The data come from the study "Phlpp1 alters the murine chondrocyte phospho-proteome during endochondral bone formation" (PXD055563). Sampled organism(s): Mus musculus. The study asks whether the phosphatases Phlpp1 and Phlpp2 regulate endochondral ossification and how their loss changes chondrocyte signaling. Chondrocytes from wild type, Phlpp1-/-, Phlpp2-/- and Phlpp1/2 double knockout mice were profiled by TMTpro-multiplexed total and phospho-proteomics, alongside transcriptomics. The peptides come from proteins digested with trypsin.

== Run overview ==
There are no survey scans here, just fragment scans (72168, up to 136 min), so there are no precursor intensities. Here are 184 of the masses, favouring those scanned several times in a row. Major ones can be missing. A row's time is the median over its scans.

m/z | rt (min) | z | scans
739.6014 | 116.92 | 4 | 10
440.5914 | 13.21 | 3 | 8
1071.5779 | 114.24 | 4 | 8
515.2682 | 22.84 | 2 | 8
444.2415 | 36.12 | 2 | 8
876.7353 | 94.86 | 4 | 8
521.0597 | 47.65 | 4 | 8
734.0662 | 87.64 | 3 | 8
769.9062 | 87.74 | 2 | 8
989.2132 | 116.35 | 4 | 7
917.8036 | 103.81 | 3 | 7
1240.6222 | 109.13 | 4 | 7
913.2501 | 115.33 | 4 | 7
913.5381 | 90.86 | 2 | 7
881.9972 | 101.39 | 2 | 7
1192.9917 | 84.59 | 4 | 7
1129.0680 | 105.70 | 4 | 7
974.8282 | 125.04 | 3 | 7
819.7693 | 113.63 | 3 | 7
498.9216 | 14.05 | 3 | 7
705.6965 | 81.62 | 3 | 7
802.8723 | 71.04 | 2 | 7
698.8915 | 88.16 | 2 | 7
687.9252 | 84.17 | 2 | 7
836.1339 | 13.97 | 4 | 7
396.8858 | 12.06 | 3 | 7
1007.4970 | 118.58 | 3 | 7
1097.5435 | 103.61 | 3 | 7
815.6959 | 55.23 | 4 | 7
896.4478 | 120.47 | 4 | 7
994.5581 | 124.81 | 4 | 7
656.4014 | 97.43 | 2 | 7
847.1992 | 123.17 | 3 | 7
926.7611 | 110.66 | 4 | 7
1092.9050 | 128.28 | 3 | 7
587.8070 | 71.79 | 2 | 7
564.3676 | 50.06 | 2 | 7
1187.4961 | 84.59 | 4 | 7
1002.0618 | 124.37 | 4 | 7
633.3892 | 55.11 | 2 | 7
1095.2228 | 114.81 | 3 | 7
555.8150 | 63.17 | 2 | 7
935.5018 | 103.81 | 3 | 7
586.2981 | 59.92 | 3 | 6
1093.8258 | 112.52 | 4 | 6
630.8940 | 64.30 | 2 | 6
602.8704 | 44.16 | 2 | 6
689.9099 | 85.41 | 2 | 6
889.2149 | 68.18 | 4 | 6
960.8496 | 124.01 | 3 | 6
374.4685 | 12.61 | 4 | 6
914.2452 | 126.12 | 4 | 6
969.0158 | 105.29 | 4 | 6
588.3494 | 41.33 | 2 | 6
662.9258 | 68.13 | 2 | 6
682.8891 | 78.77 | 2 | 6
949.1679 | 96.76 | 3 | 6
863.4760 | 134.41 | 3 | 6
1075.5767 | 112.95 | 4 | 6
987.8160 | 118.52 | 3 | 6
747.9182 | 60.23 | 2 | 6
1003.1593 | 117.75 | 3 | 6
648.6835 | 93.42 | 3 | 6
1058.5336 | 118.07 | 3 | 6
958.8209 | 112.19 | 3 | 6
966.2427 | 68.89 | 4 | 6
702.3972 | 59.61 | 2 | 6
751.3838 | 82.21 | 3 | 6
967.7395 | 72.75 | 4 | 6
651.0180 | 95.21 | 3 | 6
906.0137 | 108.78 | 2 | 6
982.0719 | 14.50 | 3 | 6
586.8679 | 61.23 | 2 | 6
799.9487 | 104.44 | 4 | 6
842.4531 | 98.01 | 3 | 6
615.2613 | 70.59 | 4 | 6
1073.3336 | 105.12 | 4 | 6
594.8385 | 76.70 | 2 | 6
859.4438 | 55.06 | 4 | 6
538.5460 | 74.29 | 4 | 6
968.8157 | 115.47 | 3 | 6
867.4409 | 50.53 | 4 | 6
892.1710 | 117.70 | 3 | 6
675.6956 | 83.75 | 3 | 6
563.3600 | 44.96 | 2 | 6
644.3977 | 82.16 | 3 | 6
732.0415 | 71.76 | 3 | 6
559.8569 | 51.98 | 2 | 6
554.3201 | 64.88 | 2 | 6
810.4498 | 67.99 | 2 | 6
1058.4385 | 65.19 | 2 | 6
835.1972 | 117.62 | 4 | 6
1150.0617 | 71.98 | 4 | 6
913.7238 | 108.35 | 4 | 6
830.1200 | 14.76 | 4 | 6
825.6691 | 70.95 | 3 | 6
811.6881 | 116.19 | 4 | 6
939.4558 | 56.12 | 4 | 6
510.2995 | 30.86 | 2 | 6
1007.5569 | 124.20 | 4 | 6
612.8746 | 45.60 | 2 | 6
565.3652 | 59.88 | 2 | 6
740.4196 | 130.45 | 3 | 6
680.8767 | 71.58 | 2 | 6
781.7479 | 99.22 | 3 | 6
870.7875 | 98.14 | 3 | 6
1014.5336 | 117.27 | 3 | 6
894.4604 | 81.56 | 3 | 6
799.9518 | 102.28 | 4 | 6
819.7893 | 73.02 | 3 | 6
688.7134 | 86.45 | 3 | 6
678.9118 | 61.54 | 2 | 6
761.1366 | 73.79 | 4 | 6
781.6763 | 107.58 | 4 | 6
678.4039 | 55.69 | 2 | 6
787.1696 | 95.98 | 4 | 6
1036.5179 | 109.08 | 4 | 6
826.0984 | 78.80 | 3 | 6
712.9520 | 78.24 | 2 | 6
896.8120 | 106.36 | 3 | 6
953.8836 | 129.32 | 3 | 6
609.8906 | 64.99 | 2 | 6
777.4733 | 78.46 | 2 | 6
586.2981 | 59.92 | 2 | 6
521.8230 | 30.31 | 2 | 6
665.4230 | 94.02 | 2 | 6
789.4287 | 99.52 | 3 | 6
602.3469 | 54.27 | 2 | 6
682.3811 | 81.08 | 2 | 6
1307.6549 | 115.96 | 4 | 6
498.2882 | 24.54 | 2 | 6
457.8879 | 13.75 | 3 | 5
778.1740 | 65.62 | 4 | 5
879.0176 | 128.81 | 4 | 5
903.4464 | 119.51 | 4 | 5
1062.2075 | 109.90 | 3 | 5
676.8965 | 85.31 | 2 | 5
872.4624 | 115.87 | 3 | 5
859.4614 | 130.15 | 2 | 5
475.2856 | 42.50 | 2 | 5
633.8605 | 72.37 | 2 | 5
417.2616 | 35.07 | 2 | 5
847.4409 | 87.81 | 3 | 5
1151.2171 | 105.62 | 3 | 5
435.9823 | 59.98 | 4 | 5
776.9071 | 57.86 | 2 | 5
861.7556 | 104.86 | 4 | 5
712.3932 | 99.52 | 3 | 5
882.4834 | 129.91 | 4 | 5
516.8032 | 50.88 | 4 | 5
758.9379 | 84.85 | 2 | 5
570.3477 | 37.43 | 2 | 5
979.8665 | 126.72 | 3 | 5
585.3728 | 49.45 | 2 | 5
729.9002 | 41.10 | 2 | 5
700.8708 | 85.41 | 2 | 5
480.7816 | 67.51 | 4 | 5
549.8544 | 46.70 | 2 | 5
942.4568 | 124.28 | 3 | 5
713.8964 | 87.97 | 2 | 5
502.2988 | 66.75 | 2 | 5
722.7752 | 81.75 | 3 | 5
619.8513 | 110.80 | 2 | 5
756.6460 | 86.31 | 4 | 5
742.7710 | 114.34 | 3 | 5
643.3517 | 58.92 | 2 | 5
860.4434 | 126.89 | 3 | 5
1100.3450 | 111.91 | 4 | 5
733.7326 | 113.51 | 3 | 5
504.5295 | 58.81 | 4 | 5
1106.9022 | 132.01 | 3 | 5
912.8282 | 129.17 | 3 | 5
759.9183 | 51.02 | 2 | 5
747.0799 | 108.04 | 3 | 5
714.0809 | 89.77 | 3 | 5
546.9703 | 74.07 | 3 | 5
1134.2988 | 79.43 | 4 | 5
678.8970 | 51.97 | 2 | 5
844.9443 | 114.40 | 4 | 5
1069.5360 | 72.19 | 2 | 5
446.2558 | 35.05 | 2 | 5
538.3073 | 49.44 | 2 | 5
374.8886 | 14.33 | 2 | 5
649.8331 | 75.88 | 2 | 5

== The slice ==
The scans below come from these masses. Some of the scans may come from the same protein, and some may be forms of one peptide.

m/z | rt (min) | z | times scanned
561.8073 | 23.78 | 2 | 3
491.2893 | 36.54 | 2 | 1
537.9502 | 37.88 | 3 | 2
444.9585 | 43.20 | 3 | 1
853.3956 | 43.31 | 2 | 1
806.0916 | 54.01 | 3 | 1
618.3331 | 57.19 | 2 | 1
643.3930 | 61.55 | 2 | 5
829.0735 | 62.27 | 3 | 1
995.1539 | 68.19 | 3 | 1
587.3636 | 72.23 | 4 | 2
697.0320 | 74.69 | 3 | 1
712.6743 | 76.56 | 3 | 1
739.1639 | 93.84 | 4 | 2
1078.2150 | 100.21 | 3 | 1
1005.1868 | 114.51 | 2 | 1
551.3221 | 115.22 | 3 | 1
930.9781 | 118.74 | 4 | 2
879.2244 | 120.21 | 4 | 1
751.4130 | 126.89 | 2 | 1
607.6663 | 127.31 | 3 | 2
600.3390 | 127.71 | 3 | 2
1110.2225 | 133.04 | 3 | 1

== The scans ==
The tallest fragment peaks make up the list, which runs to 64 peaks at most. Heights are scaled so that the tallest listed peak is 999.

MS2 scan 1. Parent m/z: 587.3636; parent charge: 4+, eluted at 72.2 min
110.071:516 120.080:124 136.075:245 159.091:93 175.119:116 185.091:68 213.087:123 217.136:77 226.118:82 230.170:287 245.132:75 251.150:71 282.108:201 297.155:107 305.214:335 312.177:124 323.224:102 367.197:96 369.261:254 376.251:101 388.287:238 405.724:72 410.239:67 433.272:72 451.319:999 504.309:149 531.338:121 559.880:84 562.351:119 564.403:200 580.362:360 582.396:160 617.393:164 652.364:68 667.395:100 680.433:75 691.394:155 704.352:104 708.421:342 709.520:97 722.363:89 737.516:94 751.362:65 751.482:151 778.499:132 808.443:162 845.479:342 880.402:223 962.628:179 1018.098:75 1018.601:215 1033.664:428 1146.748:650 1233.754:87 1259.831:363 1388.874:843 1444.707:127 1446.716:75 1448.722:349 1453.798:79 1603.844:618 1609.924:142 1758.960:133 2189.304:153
Match: (tmtpro)-K(tmtpro)PQALLELHQEK(tmtpro), probability 0.99
Interpreted peaks:
451.319 → y1
1388.874 → b7
1146.748 → b5
110.071 → immonium H
1033.664 → b4
1259.831 → b6
580.362 → y2
708.421 → y3
845.479 → y4
305.214 → tag ion
369.261 → b1++
962.628 → b3
691.394 → y3-NH3
751.482 → b8++
1609.924 → y11
562.351 → y2-H2O
297.155 → int PQA
709.520 → a1
737.516 → b1
226.118 → int PQ
251.150 → int LH
652.364 → int PQALLE
410.239 → int PQAL

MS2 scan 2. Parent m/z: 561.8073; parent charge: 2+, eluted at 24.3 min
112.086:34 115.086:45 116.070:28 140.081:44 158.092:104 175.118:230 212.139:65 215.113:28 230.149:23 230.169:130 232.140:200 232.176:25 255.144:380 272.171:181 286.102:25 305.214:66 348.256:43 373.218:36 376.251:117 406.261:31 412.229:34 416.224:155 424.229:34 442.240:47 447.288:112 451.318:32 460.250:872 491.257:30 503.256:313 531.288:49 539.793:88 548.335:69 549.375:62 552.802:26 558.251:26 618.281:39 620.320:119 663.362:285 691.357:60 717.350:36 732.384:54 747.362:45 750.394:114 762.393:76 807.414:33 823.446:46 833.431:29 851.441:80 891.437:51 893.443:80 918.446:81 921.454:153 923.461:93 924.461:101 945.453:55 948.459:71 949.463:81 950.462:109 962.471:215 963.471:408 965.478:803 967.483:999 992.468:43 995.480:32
Match: (tmtpro)-AATDSTPR, probability 0.99
Interpreted peaks:
460.250 → y4
255.144 → y2-NH3
663.362 → b4
175.118 → y1
272.171 → y2
376.251 → b1
750.394 → b5
447.288 → b2
158.092 → y1-NH3
851.441 → b6
548.335 → b3
305.214 → tag ion
732.384 → b5-H2O
442.240 → y4-H2O
823.446 → a6
747.362 → y7
348.256 → a1
373.218 → y3
112.086 → immonium R-NH3
833.431 → b6-H2O
558.251 → y5-NH3
552.802 → parent-H2O++

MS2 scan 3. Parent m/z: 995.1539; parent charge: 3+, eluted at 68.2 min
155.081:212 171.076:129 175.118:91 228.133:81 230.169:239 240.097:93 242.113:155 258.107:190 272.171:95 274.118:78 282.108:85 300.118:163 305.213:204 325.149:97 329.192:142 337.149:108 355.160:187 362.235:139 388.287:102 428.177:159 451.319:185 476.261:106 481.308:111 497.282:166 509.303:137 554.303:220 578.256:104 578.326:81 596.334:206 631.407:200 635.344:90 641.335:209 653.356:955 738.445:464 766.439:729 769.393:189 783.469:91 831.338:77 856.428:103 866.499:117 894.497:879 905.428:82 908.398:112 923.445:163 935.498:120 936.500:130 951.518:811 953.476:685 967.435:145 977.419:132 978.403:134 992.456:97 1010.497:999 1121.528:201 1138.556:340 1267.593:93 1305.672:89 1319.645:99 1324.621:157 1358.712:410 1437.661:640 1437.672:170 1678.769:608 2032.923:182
Match: (tmtpro)-GFSGLQGPP(ox)GSPGSP(ox)GEQGPSGASGPAGPR, probability 0.60 or (tmtpro)-GFSGLQGPP(ox)GSP(ox)GSPGEQGPSGASGPAGPR, probability 0.05
Positional isomers that this scan does not fully resolve.
Interpreted peaks (top candidate):
1010.497 → y12
653.356 → b4
894.497 → b6
951.518 → b7
766.439 → b5
953.476 → y11
1678.769 → y19
738.445 → a5
1138.556 → y13
554.303 → y6
155.081 → int GP
641.335 → y7
596.334 → b3
305.213 → tag ion
1121.528 → y13-NH3
258.107 → int EQ
769.393 → y9
355.160 → int PP(ox)GS
2032.923 → y23
1437.672 → y16
497.282 → y5
300.118 → int P(ox)GE
428.177 → int P(ox)GEQ
1324.621 → y15
242.113 → int GSP
329.192 → y3
362.235 → b1
509.303 → b2
171.076 → int P(ox)G
866.499 → a6
481.308 → a2
856.428 → y10
325.149 → int GPP(ox)G
272.171 → y2
1267.593 → y14
240.097 → int EQ-H2O
175.118 → y1
635.344 → b4-H2O
1305.672 → b11
282.108 → int P(ox)GE-H2O
578.326 → b3-H2O

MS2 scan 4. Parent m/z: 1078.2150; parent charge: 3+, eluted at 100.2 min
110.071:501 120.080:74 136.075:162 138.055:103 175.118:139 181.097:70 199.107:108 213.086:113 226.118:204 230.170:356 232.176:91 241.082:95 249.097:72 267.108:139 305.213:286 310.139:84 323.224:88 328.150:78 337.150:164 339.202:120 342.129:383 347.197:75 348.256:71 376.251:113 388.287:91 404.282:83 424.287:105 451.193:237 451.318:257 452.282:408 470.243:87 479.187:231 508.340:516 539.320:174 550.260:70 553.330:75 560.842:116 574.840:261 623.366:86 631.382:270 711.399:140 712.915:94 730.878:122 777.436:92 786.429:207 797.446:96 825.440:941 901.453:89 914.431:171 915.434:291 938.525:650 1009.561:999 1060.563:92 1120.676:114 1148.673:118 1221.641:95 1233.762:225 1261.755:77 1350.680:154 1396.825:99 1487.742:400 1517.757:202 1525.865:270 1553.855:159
Match: (tmtpro)-FTGTNIAPDEHVQPQLMFDYDGK(tmtpro) via the M+1 peak, probability 0.99
Interpreted peaks:
1009.561 → b7
825.440 → b5
938.525 → b6
508.340 → y2
110.071 → immonium H
452.282 → b1
1487.742 → b11
342.129 → int PDE
305.213 → tag ion
451.318 → y1
479.187 → int PDEH
786.429 → y4
226.118 → int QP
1517.757 → y10
136.075 → immonium Y
1350.680 → b10
711.399 → b4
267.108 → int EH
339.202 → int PQL
213.086 → int PD
424.287 → a1
797.446 → a5
1221.641 → b9
901.453 → y5
470.243 → int PQLM
623.366 → y3
553.330 → b2
120.080 → immonium F
249.097 → int EH-H2O

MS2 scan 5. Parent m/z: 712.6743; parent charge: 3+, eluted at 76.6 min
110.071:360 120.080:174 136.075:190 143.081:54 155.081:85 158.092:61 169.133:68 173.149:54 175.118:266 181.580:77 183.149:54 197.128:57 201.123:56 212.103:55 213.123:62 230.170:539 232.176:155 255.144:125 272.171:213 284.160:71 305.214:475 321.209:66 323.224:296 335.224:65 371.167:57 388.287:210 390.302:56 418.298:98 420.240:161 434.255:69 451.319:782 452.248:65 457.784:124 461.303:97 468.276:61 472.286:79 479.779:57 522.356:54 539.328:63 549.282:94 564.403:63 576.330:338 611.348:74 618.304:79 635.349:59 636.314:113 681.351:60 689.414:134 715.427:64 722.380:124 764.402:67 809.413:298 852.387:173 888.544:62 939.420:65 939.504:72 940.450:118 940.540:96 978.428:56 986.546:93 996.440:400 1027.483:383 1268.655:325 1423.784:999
Match: (tmtpro)-DESTDSGLSMSSYSIPR, probability 0.99
Interpreted peaks:
305.214 → tag ion
996.440 → b7
1027.483 → y9
809.413 → y7
175.118 → y1
272.171 → y2
136.075 → immonium Y
852.387 → b5
420.240 → b1
255.144 → y2-NH3
722.380 → y6
940.450 → y8
636.314 → b3
549.282 → b2
618.304 → b3-H2O
472.286 → y4
939.420 → b6
158.092 → y1-NH3
635.349 → y5
978.428 → b7-H2O

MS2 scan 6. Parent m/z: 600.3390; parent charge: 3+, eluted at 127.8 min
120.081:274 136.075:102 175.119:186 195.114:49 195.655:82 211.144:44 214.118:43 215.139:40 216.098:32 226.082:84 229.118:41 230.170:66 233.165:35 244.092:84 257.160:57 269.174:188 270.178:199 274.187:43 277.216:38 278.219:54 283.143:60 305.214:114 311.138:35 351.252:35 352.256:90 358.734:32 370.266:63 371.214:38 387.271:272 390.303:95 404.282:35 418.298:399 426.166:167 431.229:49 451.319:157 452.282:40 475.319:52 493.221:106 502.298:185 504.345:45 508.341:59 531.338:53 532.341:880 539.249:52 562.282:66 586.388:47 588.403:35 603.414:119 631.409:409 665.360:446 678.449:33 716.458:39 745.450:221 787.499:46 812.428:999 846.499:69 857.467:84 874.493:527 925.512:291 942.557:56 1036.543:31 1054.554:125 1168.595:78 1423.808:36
Match: (tmtpro)-INVNEIFYDLVR, probability 0.99
Interpreted peaks:
812.428 → y6
532.341 → b2
874.493 → b5
665.360 → y5
631.409 → b3
418.298 → b1
925.512 → y7
120.081 → immonium F
387.271 → y3
745.450 → b4
175.119 → y1
502.298 → y4
426.166 → int FYD
1054.554 → y8
603.414 → a3
305.214 → tag ion
136.075 → immonium Y
390.303 → a1
226.082 → int NE-H2O
244.092 → int NE
857.467 → b5-NH3
1168.595 → y9
846.499 → a5
283.143 → int FY-CO
257.160 → y2-NH3
539.249 → int IFYD
504.345 → a2
214.118 → int NV
274.187 → y2
229.118 → int DL
311.138 → int FY
216.098 → int NE-CO
1036.543 → y8-H2O

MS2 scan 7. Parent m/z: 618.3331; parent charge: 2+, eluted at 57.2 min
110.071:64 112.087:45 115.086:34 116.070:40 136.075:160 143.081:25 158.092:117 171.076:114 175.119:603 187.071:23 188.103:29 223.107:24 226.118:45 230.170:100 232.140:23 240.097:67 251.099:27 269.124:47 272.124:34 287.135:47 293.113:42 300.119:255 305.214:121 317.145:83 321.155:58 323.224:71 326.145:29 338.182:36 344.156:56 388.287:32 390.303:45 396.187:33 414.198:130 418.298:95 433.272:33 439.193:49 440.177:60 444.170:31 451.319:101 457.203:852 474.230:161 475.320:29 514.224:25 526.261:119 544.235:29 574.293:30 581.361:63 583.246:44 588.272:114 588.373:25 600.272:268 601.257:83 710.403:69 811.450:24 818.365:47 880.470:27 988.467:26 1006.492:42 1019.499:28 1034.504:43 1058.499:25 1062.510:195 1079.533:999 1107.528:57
Match: (tmtpro)-LYETSYR, probability 0.99
Interpreted peaks:
175.119 → y1
136.075 → immonium Y
305.214 → tag ion
526.261 → y4
158.092 → y1-NH3
418.298 → b1
710.403 → b3
581.361 → b2
321.155 → y2-NH3
818.365 → y6
390.303 → a1
112.087 → immonium R-NH3
338.182 → y2
880.470 → b5-H2O
811.450 → b4

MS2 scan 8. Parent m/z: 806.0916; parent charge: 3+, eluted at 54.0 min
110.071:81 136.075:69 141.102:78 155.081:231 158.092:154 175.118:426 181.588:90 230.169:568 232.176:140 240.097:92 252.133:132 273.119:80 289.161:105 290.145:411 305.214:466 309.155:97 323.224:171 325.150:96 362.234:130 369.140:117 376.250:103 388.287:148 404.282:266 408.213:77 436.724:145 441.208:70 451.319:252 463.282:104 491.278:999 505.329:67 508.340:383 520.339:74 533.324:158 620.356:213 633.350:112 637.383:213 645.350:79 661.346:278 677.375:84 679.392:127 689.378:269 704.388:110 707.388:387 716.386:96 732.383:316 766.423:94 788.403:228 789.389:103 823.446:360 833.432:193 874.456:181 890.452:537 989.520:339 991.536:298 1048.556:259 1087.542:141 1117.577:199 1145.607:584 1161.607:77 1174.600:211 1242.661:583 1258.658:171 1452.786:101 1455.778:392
Match: (tmtpro)-GEP(ox)GATGVQGPPGPAGEEGK(tmtpro), probability 0.70
Interpreted peaks:
491.278 → b2
1145.607 → y9
1242.661 → y10
890.452 → b7
305.214 → tag ion
508.340 → y2
823.446 → y5
989.520 → b8
732.383 → b5
991.536 → y7
661.346 → b4
1048.556 → y8
451.319 → y1
155.081 → int GP
620.356 → y3-NH3
637.383 → y3
1174.600 → b10
1117.577 → b9
833.432 → b6
252.133 → int GPP
362.234 → b1
633.350 → a4
704.388 → a5
463.282 → a2
309.155 → int GPPG
766.423 → y4

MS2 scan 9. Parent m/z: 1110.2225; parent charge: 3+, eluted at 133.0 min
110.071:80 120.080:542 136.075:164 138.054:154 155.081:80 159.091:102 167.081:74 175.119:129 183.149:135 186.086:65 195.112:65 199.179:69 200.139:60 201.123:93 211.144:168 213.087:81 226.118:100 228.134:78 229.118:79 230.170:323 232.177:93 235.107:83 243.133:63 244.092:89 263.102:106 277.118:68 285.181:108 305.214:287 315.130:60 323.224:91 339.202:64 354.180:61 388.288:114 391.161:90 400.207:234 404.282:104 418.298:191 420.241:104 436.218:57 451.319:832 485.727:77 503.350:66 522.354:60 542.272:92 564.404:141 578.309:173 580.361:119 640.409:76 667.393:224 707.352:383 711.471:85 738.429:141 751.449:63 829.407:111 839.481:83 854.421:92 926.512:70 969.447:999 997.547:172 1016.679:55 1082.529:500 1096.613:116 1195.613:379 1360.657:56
Match: (tmtpro)-DSAEFDLLFENAFDQWVASTASEK(tmtpro), probability 0.99
Interpreted peaks:
969.447 → b6
451.319 → y1
120.080 → immonium F
1082.529 → b7
707.352 → b4
1195.613 → b8
305.214 → tag ion
667.393 → y3
578.309 → b3
997.547 → y7
738.429 → y4
580.361 → y2
1096.613 → y8
263.102 → int FD
420.241 → b1
159.091 → immonium W
201.123 → int DL-CO
854.421 → b5
391.161 → int FEN
244.092 → int EN
235.107 → int FD-CO
839.481 → y5
229.118 → int DL
926.512 → y6
277.118 → int EF
186.086 → int NA
315.130 → int ENA

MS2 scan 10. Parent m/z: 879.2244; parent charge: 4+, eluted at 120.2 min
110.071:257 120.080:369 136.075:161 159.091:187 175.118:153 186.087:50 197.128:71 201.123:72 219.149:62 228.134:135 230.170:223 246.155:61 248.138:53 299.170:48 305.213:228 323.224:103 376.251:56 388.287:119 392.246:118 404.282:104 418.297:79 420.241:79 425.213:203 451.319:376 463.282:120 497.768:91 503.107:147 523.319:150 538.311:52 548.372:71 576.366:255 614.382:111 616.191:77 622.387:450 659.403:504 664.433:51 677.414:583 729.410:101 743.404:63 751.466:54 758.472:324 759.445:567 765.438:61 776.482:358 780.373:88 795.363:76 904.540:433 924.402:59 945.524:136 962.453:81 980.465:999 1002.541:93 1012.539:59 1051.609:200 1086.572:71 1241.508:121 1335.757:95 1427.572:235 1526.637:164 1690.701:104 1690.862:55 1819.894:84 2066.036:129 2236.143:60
Match: (tmtpro)-SALTVQFVQGIFVEK(tmtpro)YDPTIEDSYR, probability 0.99
Interpreted peaks:
980.465 → y8
677.414 → b4
659.403 → b4-H2O
904.540 → b6
120.080 → immonium F
776.482 → b5
758.472 → b5-H2O
576.366 → b3
305.213 → tag ion
425.213 → y3
1051.609 → b7
136.075 → immonium Y
175.118 → y1
228.134 → int VQ
2066.036 → y14
463.282 → b2
392.246 → b1
1335.757 → b10
1819.894 → y12
962.453 → y8-H2O
201.123 → int TV
548.372 → a3
2236.143 → y16
1690.862 → y11
186.087 → int QG
299.170 → int QGI
Probable second peptide in the scan: (tmtpro)-AFVHWYVGEGMEEGEFSEAR (3+), giving y2 246.155, b2 523.319, b3 622.387, b4 759.445, y7 795.363, y8 924.402, b5 945.524, y11 1241.508, y13 1427.572, y14 1526.637

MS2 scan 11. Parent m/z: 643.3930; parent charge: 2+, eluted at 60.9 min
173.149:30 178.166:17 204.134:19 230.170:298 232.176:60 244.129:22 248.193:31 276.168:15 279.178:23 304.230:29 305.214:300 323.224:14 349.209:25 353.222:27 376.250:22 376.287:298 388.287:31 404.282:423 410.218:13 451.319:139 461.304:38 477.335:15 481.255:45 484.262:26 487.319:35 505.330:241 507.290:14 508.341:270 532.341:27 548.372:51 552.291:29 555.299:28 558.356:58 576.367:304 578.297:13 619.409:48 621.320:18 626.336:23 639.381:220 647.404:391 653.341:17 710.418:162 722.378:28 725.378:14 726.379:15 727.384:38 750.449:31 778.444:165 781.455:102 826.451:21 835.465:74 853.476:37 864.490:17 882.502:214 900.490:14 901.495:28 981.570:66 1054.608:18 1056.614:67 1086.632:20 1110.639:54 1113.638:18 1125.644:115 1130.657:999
Match: (tmtpro)-VTAAMGK(tmtpro), probability 0.99
Interpreted peaks:
404.282 → b1
647.404 → b4
576.367 → b3
305.214 → tag ion
376.287 → a1
508.341 → y2
505.330 → b2
639.381 → y3
882.502 → y6
778.444 → b5
710.418 → y4
451.319 → y1
781.455 → y5
835.465 → b6
558.356 → b3-H2O
548.372 → a3
619.409 → a4
487.319 → b2-H2O
750.449 → a5
244.129 → int TAA
864.490 → y6-H2O
477.335 → a2

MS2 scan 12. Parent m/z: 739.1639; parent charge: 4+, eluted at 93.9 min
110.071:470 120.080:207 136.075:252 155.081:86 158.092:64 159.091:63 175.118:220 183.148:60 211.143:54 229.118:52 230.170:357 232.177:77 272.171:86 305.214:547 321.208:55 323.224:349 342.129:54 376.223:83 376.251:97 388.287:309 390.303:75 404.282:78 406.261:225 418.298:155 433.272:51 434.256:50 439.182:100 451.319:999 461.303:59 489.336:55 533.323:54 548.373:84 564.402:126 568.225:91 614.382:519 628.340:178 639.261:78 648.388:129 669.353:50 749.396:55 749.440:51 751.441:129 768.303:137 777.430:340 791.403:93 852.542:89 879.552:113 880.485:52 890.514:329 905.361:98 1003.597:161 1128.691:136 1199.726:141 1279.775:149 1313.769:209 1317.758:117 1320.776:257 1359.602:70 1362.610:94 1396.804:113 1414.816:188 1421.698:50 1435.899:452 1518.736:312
Match: (tmtpro)-TLEELLK(tmtpro)PPEDEAEHYK(tmtpro), probability 0.99
Interpreted peaks:
451.319 → y1
305.214 → tag ion
614.382 → y2
110.071 → immonium H
1435.899 → b7
777.430 → b4
890.514 → b5
1518.736 → y10
136.075 → immonium Y
406.261 → b1
1003.597 → b6
648.388 → b3
751.441 → y3
439.182 → int PPED
568.225 → int PPEDE
376.223 → y3++
639.261 → int PPEDEA
342.129 → int PED
880.485 → y4
749.440 → a4

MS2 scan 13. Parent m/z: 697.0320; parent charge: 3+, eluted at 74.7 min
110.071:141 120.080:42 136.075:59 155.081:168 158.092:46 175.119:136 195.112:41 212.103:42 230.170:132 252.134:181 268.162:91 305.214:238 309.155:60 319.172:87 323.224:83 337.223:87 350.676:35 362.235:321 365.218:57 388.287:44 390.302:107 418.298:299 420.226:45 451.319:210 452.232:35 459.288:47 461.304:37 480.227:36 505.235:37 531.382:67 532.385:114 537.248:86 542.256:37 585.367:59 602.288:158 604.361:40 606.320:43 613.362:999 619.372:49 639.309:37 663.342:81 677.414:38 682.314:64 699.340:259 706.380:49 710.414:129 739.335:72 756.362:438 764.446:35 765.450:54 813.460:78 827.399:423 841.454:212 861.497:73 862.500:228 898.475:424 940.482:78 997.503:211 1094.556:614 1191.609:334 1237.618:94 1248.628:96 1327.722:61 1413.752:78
Match: (tmtpro)-GPPGPMGPPGLAGPPGESGR, probability 0.99
Interpreted peaks:
613.362 → b4
1094.556 → y12
756.362 → y8
898.475 → b7
827.399 → y9
1191.609 → y13
362.235 → b1
699.340 → y7
305.214 → tag ion
841.454 → b6
997.503 → y11
252.134 → int PPG
155.081 → int PG
602.288 → y6
175.119 → y1
710.414 → b5
1248.628 → y14
319.172 → y3
537.248 → int PPGPMG
940.482 → y10
813.460 → a6
739.335 → y8-NH3
682.314 → y7-NH3
309.155 → int GPPG
585.367 → a4
365.218 → int PPGL
459.288 → b2
158.092 → y1-NH3
195.112 → int PP
505.235 → y5
480.227 → int PPGPM

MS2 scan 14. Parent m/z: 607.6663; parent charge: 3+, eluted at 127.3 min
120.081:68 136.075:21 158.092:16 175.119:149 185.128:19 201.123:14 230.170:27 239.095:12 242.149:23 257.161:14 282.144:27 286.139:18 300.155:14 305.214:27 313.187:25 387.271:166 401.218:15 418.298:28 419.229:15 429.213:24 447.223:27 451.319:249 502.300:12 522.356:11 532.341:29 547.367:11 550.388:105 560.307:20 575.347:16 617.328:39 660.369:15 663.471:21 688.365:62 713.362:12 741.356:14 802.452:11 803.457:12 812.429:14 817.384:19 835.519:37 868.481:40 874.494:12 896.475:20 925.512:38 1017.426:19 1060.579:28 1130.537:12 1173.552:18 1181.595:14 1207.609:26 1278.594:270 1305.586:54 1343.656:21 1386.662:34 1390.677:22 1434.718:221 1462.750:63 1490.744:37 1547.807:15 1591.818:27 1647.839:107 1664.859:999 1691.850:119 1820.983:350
Compared with scan 6, the neutral mass is about 21.98 Da heavier. Recurring here: scan 6's b1, b2, y1, y3, y4, y6 and y7. Moved by the same mass: scan 6's b5 to 896.475.
Match: (tmtpro)-INVNEIFYDLVR and a sodium ion in place of a proton (+21.982 Da), position not fixed by the fragments, probability 0.90
Interpreted peaks:
1820.983 → parent
1434.718 → b9
387.271 → y3
175.119 → y1
120.081 → immonium F
868.481 → a5
925.512 → y7
1386.662 → y11-NH3
532.341 → b2
418.298 → b1
305.214 → tag ion
136.075 → immonium Y
896.475 → b5
1173.552 → y9-NH3
158.092 → y1-NH3
1547.807 → b10
257.161 → y2-NH3
812.429 → y6
502.300 → y4

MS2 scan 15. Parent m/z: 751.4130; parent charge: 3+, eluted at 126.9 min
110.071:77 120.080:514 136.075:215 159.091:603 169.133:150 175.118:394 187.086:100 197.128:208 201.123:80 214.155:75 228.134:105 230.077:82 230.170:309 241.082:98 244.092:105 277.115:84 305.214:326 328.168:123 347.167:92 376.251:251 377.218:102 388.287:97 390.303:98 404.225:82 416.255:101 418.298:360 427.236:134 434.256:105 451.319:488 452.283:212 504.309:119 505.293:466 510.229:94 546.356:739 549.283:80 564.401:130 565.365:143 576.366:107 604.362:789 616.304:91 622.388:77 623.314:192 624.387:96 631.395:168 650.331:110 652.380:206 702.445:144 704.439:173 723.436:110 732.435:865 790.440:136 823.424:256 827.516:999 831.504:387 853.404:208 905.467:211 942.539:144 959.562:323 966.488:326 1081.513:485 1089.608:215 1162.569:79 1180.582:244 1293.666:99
Match: (tmtpro)-LQWVQLVDLTEIYGDR, probability 0.99
Interpreted peaks:
732.435 → b3
546.356 → b2
159.091 → immonium W
1081.513 → y9
175.118 → y1
831.504 → b4
418.298 → b1
305.214 → tag ion
966.488 → y8
959.562 → b5
1180.582 → y10
136.075 → immonium Y
853.404 → y7
623.314 → y5
704.439 → a3
942.539 → b5-NH3
228.134 → int VQ
1293.666 → y11
390.303 → a1
510.229 → y4
347.167 → y3
1162.569 → y10-H2O

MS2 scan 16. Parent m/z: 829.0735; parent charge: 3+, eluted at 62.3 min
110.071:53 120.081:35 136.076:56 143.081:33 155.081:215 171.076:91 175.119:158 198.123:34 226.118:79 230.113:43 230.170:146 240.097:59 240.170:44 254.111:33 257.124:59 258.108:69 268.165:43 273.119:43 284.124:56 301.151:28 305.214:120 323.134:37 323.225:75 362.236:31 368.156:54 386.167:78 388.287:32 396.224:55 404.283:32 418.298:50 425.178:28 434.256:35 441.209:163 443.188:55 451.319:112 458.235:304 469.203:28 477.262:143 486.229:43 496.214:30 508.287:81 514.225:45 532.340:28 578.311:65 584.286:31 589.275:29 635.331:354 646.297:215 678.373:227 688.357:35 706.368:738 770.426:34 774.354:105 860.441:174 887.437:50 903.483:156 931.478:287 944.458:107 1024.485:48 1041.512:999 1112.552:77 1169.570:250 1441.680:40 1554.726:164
Match: (tmtpro)-GDTGAPGAP(ox)GSQGAPGLQGMPGER, probability 0.99
Interpreted peaks:
1041.512 → y10
706.368 → b5
635.331 → b4
458.235 → y4
931.478 → b8
1169.570 → y12
678.373 → a5
155.081 → int PG
646.297 → y6
860.441 → b7
1554.726 → y16
441.209 → y4-NH3
175.119 → y1
903.483 → a8
477.262 → b2
305.214 → tag ion
944.458 → y9
774.354 → y7
171.076 → int P(ox)G
226.118 → int GAP
386.167 → int P(ox)GSQ
1112.552 → y11
258.108 → int P(ox)GS
578.311 → b3
257.124 → int QGA
240.097 → int P(ox)GS-H2O
284.124 → int PGE
396.224 → int PGLQ
443.188 → int P(ox)GSQG
887.437 → y8
1024.485 → y10-NH3
514.225 → int P(ox)GSQGA
273.119 → int GSQ
268.165 → int PGL
230.113 → int TGA
1441.680 → y15
688.357 → b5-H2O
143.081 → int P(ox)G-CO
362.236 → b1
584.286 → int PGLQGM
589.275 → y5

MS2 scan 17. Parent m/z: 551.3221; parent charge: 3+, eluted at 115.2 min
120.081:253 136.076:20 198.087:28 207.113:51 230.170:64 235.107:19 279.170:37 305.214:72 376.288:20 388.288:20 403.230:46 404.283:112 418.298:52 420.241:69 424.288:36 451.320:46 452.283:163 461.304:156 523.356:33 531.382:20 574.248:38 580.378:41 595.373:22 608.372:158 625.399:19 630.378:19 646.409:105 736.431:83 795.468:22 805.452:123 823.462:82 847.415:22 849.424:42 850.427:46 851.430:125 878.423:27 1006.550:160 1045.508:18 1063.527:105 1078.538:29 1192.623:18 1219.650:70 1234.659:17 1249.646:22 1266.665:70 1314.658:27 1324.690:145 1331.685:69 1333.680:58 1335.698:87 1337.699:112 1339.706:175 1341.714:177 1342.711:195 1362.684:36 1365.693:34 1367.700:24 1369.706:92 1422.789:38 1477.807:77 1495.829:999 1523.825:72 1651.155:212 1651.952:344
Match: (tmtpro)-LIDFLESGK(tmtpro) with a sodium ion in place of a proton (+21.982 Da); the site is not settled, probability 0.35
Interpreted peaks:
1651.952 → parent
120.081 → immonium F
1006.550 → y6
646.409 → b3
305.214 → tag ion
418.298 → b1
451.320 → y1
595.373 → y3
531.382 → b2
1234.659 → y8

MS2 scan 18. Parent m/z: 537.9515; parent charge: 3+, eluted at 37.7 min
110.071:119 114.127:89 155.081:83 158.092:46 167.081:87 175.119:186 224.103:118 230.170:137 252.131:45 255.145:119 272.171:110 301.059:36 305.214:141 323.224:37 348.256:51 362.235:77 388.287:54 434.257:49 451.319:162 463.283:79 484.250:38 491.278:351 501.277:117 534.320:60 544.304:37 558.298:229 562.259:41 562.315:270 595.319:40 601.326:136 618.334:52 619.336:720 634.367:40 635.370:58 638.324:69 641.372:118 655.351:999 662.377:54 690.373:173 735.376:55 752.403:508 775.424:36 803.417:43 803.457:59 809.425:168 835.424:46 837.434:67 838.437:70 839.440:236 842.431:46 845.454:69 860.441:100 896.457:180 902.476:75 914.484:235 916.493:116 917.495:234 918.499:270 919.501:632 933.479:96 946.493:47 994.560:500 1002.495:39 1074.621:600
Match: (tmtpro)-GEAGPSGPPGPTGAR, probability 0.99
Interpreted peaks:
655.351 → y7
619.336 → b4
752.403 → y8
491.278 → b2
562.315 → b3
558.298 → y6
175.119 → y1
896.457 → y10
809.425 → y9
305.214 → tag ion
601.326 → b4-H2O
501.277 → y5
860.441 → b7
155.081 → int GP
463.283 → a2
362.235 → b1
638.324 → y7-NH3
534.320 → a3
735.376 → y8-NH3
842.431 → b7-H2O
158.092 → y1-NH3
803.417 → b6
484.250 → y5-NH3
544.304 → b3-H2O
775.424 → a6

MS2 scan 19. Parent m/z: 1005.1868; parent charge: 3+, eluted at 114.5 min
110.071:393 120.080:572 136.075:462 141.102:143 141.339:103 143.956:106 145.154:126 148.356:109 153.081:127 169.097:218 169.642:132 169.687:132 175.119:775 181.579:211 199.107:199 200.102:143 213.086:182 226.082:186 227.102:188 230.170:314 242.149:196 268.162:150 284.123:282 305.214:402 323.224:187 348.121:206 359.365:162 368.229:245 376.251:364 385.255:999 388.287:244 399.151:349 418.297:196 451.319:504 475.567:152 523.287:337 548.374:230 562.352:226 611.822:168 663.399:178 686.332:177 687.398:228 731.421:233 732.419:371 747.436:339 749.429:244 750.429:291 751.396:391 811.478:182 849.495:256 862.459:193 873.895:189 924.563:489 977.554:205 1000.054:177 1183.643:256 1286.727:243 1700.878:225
Match: (tmtpro)-AM(ox)IDSGASGNFIDQDFVIQNAIPLR via the M+1 peak, probability 0.90
Interpreted peaks:
385.255 → y3
175.119 → y1
120.080 → immonium F
924.563 → y8
305.214 → tag ion
751.396 → b4
376.251 → b1
523.287 → b2
368.229 → y3-NH3
687.398 → b4-CH4SO
811.478 → y7

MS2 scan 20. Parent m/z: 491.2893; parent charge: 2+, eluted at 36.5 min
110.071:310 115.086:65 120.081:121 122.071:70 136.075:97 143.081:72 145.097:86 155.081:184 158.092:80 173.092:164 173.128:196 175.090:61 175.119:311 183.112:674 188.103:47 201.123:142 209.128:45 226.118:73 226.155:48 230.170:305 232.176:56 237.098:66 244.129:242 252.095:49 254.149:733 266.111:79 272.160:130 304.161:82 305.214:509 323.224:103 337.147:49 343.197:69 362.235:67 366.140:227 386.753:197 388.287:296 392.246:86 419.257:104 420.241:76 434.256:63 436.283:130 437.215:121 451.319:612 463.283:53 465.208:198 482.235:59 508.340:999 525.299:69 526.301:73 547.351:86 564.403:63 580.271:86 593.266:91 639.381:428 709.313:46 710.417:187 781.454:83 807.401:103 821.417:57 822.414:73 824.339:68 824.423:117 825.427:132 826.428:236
Relative to scan 11, the neutral mass is about 304.21 Da lighter. Shared peaks include scan 11's y1, y2, y3, y4 and y5. Shifted by that mass: that scan's b2 to 201.123, b3 to 272.160, b4 to 343.197.
Match: VTAAMGK(tmtpro), probability 0.98
Interpreted peaks:
508.340 → y2
254.149 → b3-H2O
183.112 → b2-H2O
451.319 → y1
305.214 → tag ion
639.381 → y3
244.129 → int TAA
173.128 → a2
710.417 → y4
155.081 → int TA-H2O
173.092 → int TA
201.123 → b2
272.160 → b3
145.097 → int TA-CO
781.454 → y5
226.118 → int TAA-H2O
143.081 → int AA
343.197 → b4
115.086 → int AA-CO

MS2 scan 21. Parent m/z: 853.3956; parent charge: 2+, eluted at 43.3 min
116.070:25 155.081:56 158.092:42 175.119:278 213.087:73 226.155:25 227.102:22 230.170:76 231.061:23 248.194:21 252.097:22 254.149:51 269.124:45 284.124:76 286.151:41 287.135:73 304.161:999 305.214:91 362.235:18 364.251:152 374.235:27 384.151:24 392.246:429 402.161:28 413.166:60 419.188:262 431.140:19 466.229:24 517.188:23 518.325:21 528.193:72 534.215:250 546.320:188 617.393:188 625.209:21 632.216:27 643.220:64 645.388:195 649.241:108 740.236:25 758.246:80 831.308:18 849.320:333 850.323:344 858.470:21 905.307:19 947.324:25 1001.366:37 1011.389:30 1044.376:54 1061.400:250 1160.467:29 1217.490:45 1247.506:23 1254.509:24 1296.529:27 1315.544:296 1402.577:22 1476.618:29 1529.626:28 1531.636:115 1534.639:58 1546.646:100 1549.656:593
Match: (tmtpro)-SPGVPDAEDDDER, probability 0.99
Interpreted peaks:
304.161 → y2
392.246 → b1
850.323 → y7 iso1
849.320 → y7
175.119 → y1
419.188 → y3
1061.400 → y9
534.215 → y4
645.388 → b4
546.320 → b3
617.393 → a4
364.251 → a1
649.241 → y5
305.214 → tag ion
284.124 → int PDA
287.135 → y2-NH3
213.087 → int PD
528.193 → int PDAED
643.220 → int PDAEDD
413.166 → int PDAE
155.081 → int PG
1044.376 → y9-NH3
254.149 → int PGV
1217.490 → y11
158.092 → y1-NH3
286.151 → y2-H2O
1160.467 → y10
402.161 → y3-NH3
632.216 → y5-NH3
1296.529 → y12-H2O
947.324 → y8-NH3
466.229 → int PGVPD
231.061 → int DD
517.188 → y4-NH3
518.325 → a3
431.140 → int DAED
831.308 → y7-H2O

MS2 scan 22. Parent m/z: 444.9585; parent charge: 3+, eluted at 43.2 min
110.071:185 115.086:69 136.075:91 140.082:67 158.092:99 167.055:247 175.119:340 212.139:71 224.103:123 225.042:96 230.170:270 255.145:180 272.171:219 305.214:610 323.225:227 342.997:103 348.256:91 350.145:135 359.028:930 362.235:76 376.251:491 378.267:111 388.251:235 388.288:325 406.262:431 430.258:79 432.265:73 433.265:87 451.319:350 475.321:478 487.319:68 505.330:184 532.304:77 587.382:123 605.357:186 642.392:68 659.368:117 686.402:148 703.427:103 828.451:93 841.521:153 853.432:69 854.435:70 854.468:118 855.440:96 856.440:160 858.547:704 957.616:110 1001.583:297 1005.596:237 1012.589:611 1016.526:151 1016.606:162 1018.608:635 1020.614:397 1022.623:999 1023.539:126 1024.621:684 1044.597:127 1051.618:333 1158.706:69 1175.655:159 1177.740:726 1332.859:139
Match: (tmtpro)-AVPGK(tmtpro)PR, probability 0.90
Interpreted peaks:
858.547 → y5
305.214 → tag ion
376.251 → b1
475.321 → b2
175.119 → y1
272.171 → y2
255.145 → y2-NH3
841.521 → y5-NH3
1332.859 → parent
957.616 → y6
158.092 → y1-NH3
348.256 → a1

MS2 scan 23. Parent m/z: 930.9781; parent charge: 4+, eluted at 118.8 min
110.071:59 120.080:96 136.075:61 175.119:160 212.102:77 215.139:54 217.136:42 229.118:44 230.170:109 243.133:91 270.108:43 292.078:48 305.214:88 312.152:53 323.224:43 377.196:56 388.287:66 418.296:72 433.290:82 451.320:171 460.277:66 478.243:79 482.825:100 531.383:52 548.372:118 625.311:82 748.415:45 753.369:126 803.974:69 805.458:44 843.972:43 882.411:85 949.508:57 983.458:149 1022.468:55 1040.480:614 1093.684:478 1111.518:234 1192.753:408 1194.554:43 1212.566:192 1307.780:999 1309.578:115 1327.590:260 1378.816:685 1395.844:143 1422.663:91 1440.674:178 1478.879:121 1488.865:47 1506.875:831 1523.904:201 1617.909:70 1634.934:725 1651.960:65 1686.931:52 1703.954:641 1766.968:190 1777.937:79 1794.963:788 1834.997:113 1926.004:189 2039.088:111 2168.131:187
Match: (tmtpro)-K(tmtpro)QVEVDAQQC(cam)MLEILDTAGTEQFTAMR, probability 0.99
Interpreted peaks:
1307.780 → b6
1506.875 → b8
1794.963 → b10
1634.934 → b9
1378.816 → b7
1040.480 → y9
1093.684 → b4
1192.753 → b5
1327.590 → y12
1111.518 → y10
1212.566 → y11
1766.968 → a10
1926.004 → b11
2168.131 → b13
1440.674 → y13
175.119 → y1
983.458 → y8
753.369 → y6
1478.879 → a8
1309.578 → y12-H2O
2039.088 → b12
482.825 → b3++
120.080 → immonium F
243.133 → int LE
1422.663 → y13-H2O
305.214 → tag ion
882.411 → y7
433.290 → b2++
625.311 → y5
478.243 → y4
1777.937 → b10-NH3
1617.909 → b9-NH3
377.196 → y3
1022.468 → y9-H2O
215.139 → int LE-CO
292.078 → int C(cam)M
1488.865 → b8-H2O
229.118 → int VE
1194.554 → y11-H2O

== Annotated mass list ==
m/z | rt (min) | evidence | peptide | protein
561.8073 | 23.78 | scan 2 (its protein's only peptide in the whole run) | (tmtpro)-AATDSTPR | Jpt2 (rests on one peptide)
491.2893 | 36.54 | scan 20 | VTAAMGK(tmtpro) | Rpl27
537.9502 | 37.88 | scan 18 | (tmtpro)-GEAGPSGPPGPTGAR | Col1a1
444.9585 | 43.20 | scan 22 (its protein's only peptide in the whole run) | (tmtpro)-AVPGK(tmtpro)PR | Xrcc1 (or a close relative) (rests on one peptide)
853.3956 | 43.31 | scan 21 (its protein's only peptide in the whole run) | (tmtpro)-SPGVPDAEDDDER | Peg10 (rests on one peptide)
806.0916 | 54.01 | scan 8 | (tmtpro)-GEP(ox)GATGVQGPPGPAGEEGK(tmtpro) (uncertain) | Col1a1, if the peptide is right
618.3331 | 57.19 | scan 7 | (tmtpro)-LYETSYR | Gtf3c4
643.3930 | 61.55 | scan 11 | (tmtpro)-VTAAMGK(tmtpro) | Rpl27
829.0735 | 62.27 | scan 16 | (tmtpro)-GDTGAPGAP(ox)GSQGAPGLQGMPGER | Col1a1
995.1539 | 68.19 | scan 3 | (tmtpro)-GFSGLQGPP(ox)GSPGSP(ox)GEQGPSGASGPAGPR (uncertain) | Col1a1, if the peptide is right
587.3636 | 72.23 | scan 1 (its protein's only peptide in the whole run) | (tmtpro)-K(tmtpro)PQALLELHQEK(tmtpro) | Slu7 (rests on one peptide)
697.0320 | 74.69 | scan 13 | (tmtpro)-GPPGPMGPPGLAGPPGESGR | Col1a1
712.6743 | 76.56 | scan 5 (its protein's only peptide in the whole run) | (tmtpro)-DESTDSGLSMSSYSIPR | Yap1 (rests on one peptide)
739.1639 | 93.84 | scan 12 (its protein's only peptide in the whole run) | (tmtpro)-TLEELLK(tmtpro)PPEDEAEHYK(tmtpro) | Tada3 (rests on one peptide)
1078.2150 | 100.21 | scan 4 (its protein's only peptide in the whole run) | (tmtpro)-FTGTNIAPDEHVQPQLMFDYDGK(tmtpro) via the M+1 peak | Slu7 (rests on one peptide)
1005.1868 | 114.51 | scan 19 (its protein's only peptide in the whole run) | (tmtpro)-AM(ox)IDSGASGNFIDQDFVIQNAIPLR via the M+1 peak | Peg10 (rests on one peptide)
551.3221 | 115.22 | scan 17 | (tmtpro)-LIDFLESGK(tmtpro) with a sodium ion in place of a proton (+21.982 Da); the site is not settled (only a guess) | Ddx17, if the peptide is right
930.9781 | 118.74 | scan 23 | (tmtpro)-K(tmtpro)QVEVDAQQC(cam)MLEILDTAGTEQFTAMR | Rap1b
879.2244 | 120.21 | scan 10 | (tmtpro)-SALTVQFVQGIFVEK(tmtpro)YDPTIEDSYR | Rap1b (or a close relative)
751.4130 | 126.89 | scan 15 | (tmtpro)-LQWVQLVDLTEIYGDR | Gtf3c4
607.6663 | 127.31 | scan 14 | (tmtpro)-INVNEIFYDLVR and a sodium ion in place of a proton (+21.982 Da), position not fixed by the fragments | Rap1b (or a close relative)
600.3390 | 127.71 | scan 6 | (tmtpro)-INVNEIFYDLVR | Rap1b (or a close relative)
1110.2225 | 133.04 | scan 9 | (tmtpro)-DSAEFDLLFENAFDQWVASTASEK(tmtpro) | Stxbp6

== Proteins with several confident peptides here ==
- Scans 1 and 4: 2 peptides of Pre-mRNA-splicing factor SLU7 (Slu7, Q8BHJ9). These scans cover residues 144-166 and 482-493 of its 585 residues.
- Scans 6, 10, 14 and 23: 3 peptides of Ras-related protein Rap-1b (Rap1b, Q99JI6). These scans cover residues 17-68 and 152-163 of its 184 residues. 2 of the peptides could also come from a close relative.
- Scans 7 and 15: 2 peptides of General transcription factor 3C polypeptide 4 (Gtf3c4, Q8BMQ2). These scans cover residues 196-218 of its 817 residues.
- Scans 13, 16 and 18: 3 peptides of Collagen alpha-1(I) chain (Col1a1, P11087). These scans cover residues 699-722, 771-785 and 984-1003 of its 1453 residues. Scans 3 and 8 may belong here too.
- Scans 19 and 21: 2 peptides of Retrotransposon-derived protein PEG10 (Peg10, Q7TN75). These scans cover residues 30-42 and 418-442 of its 958 residues.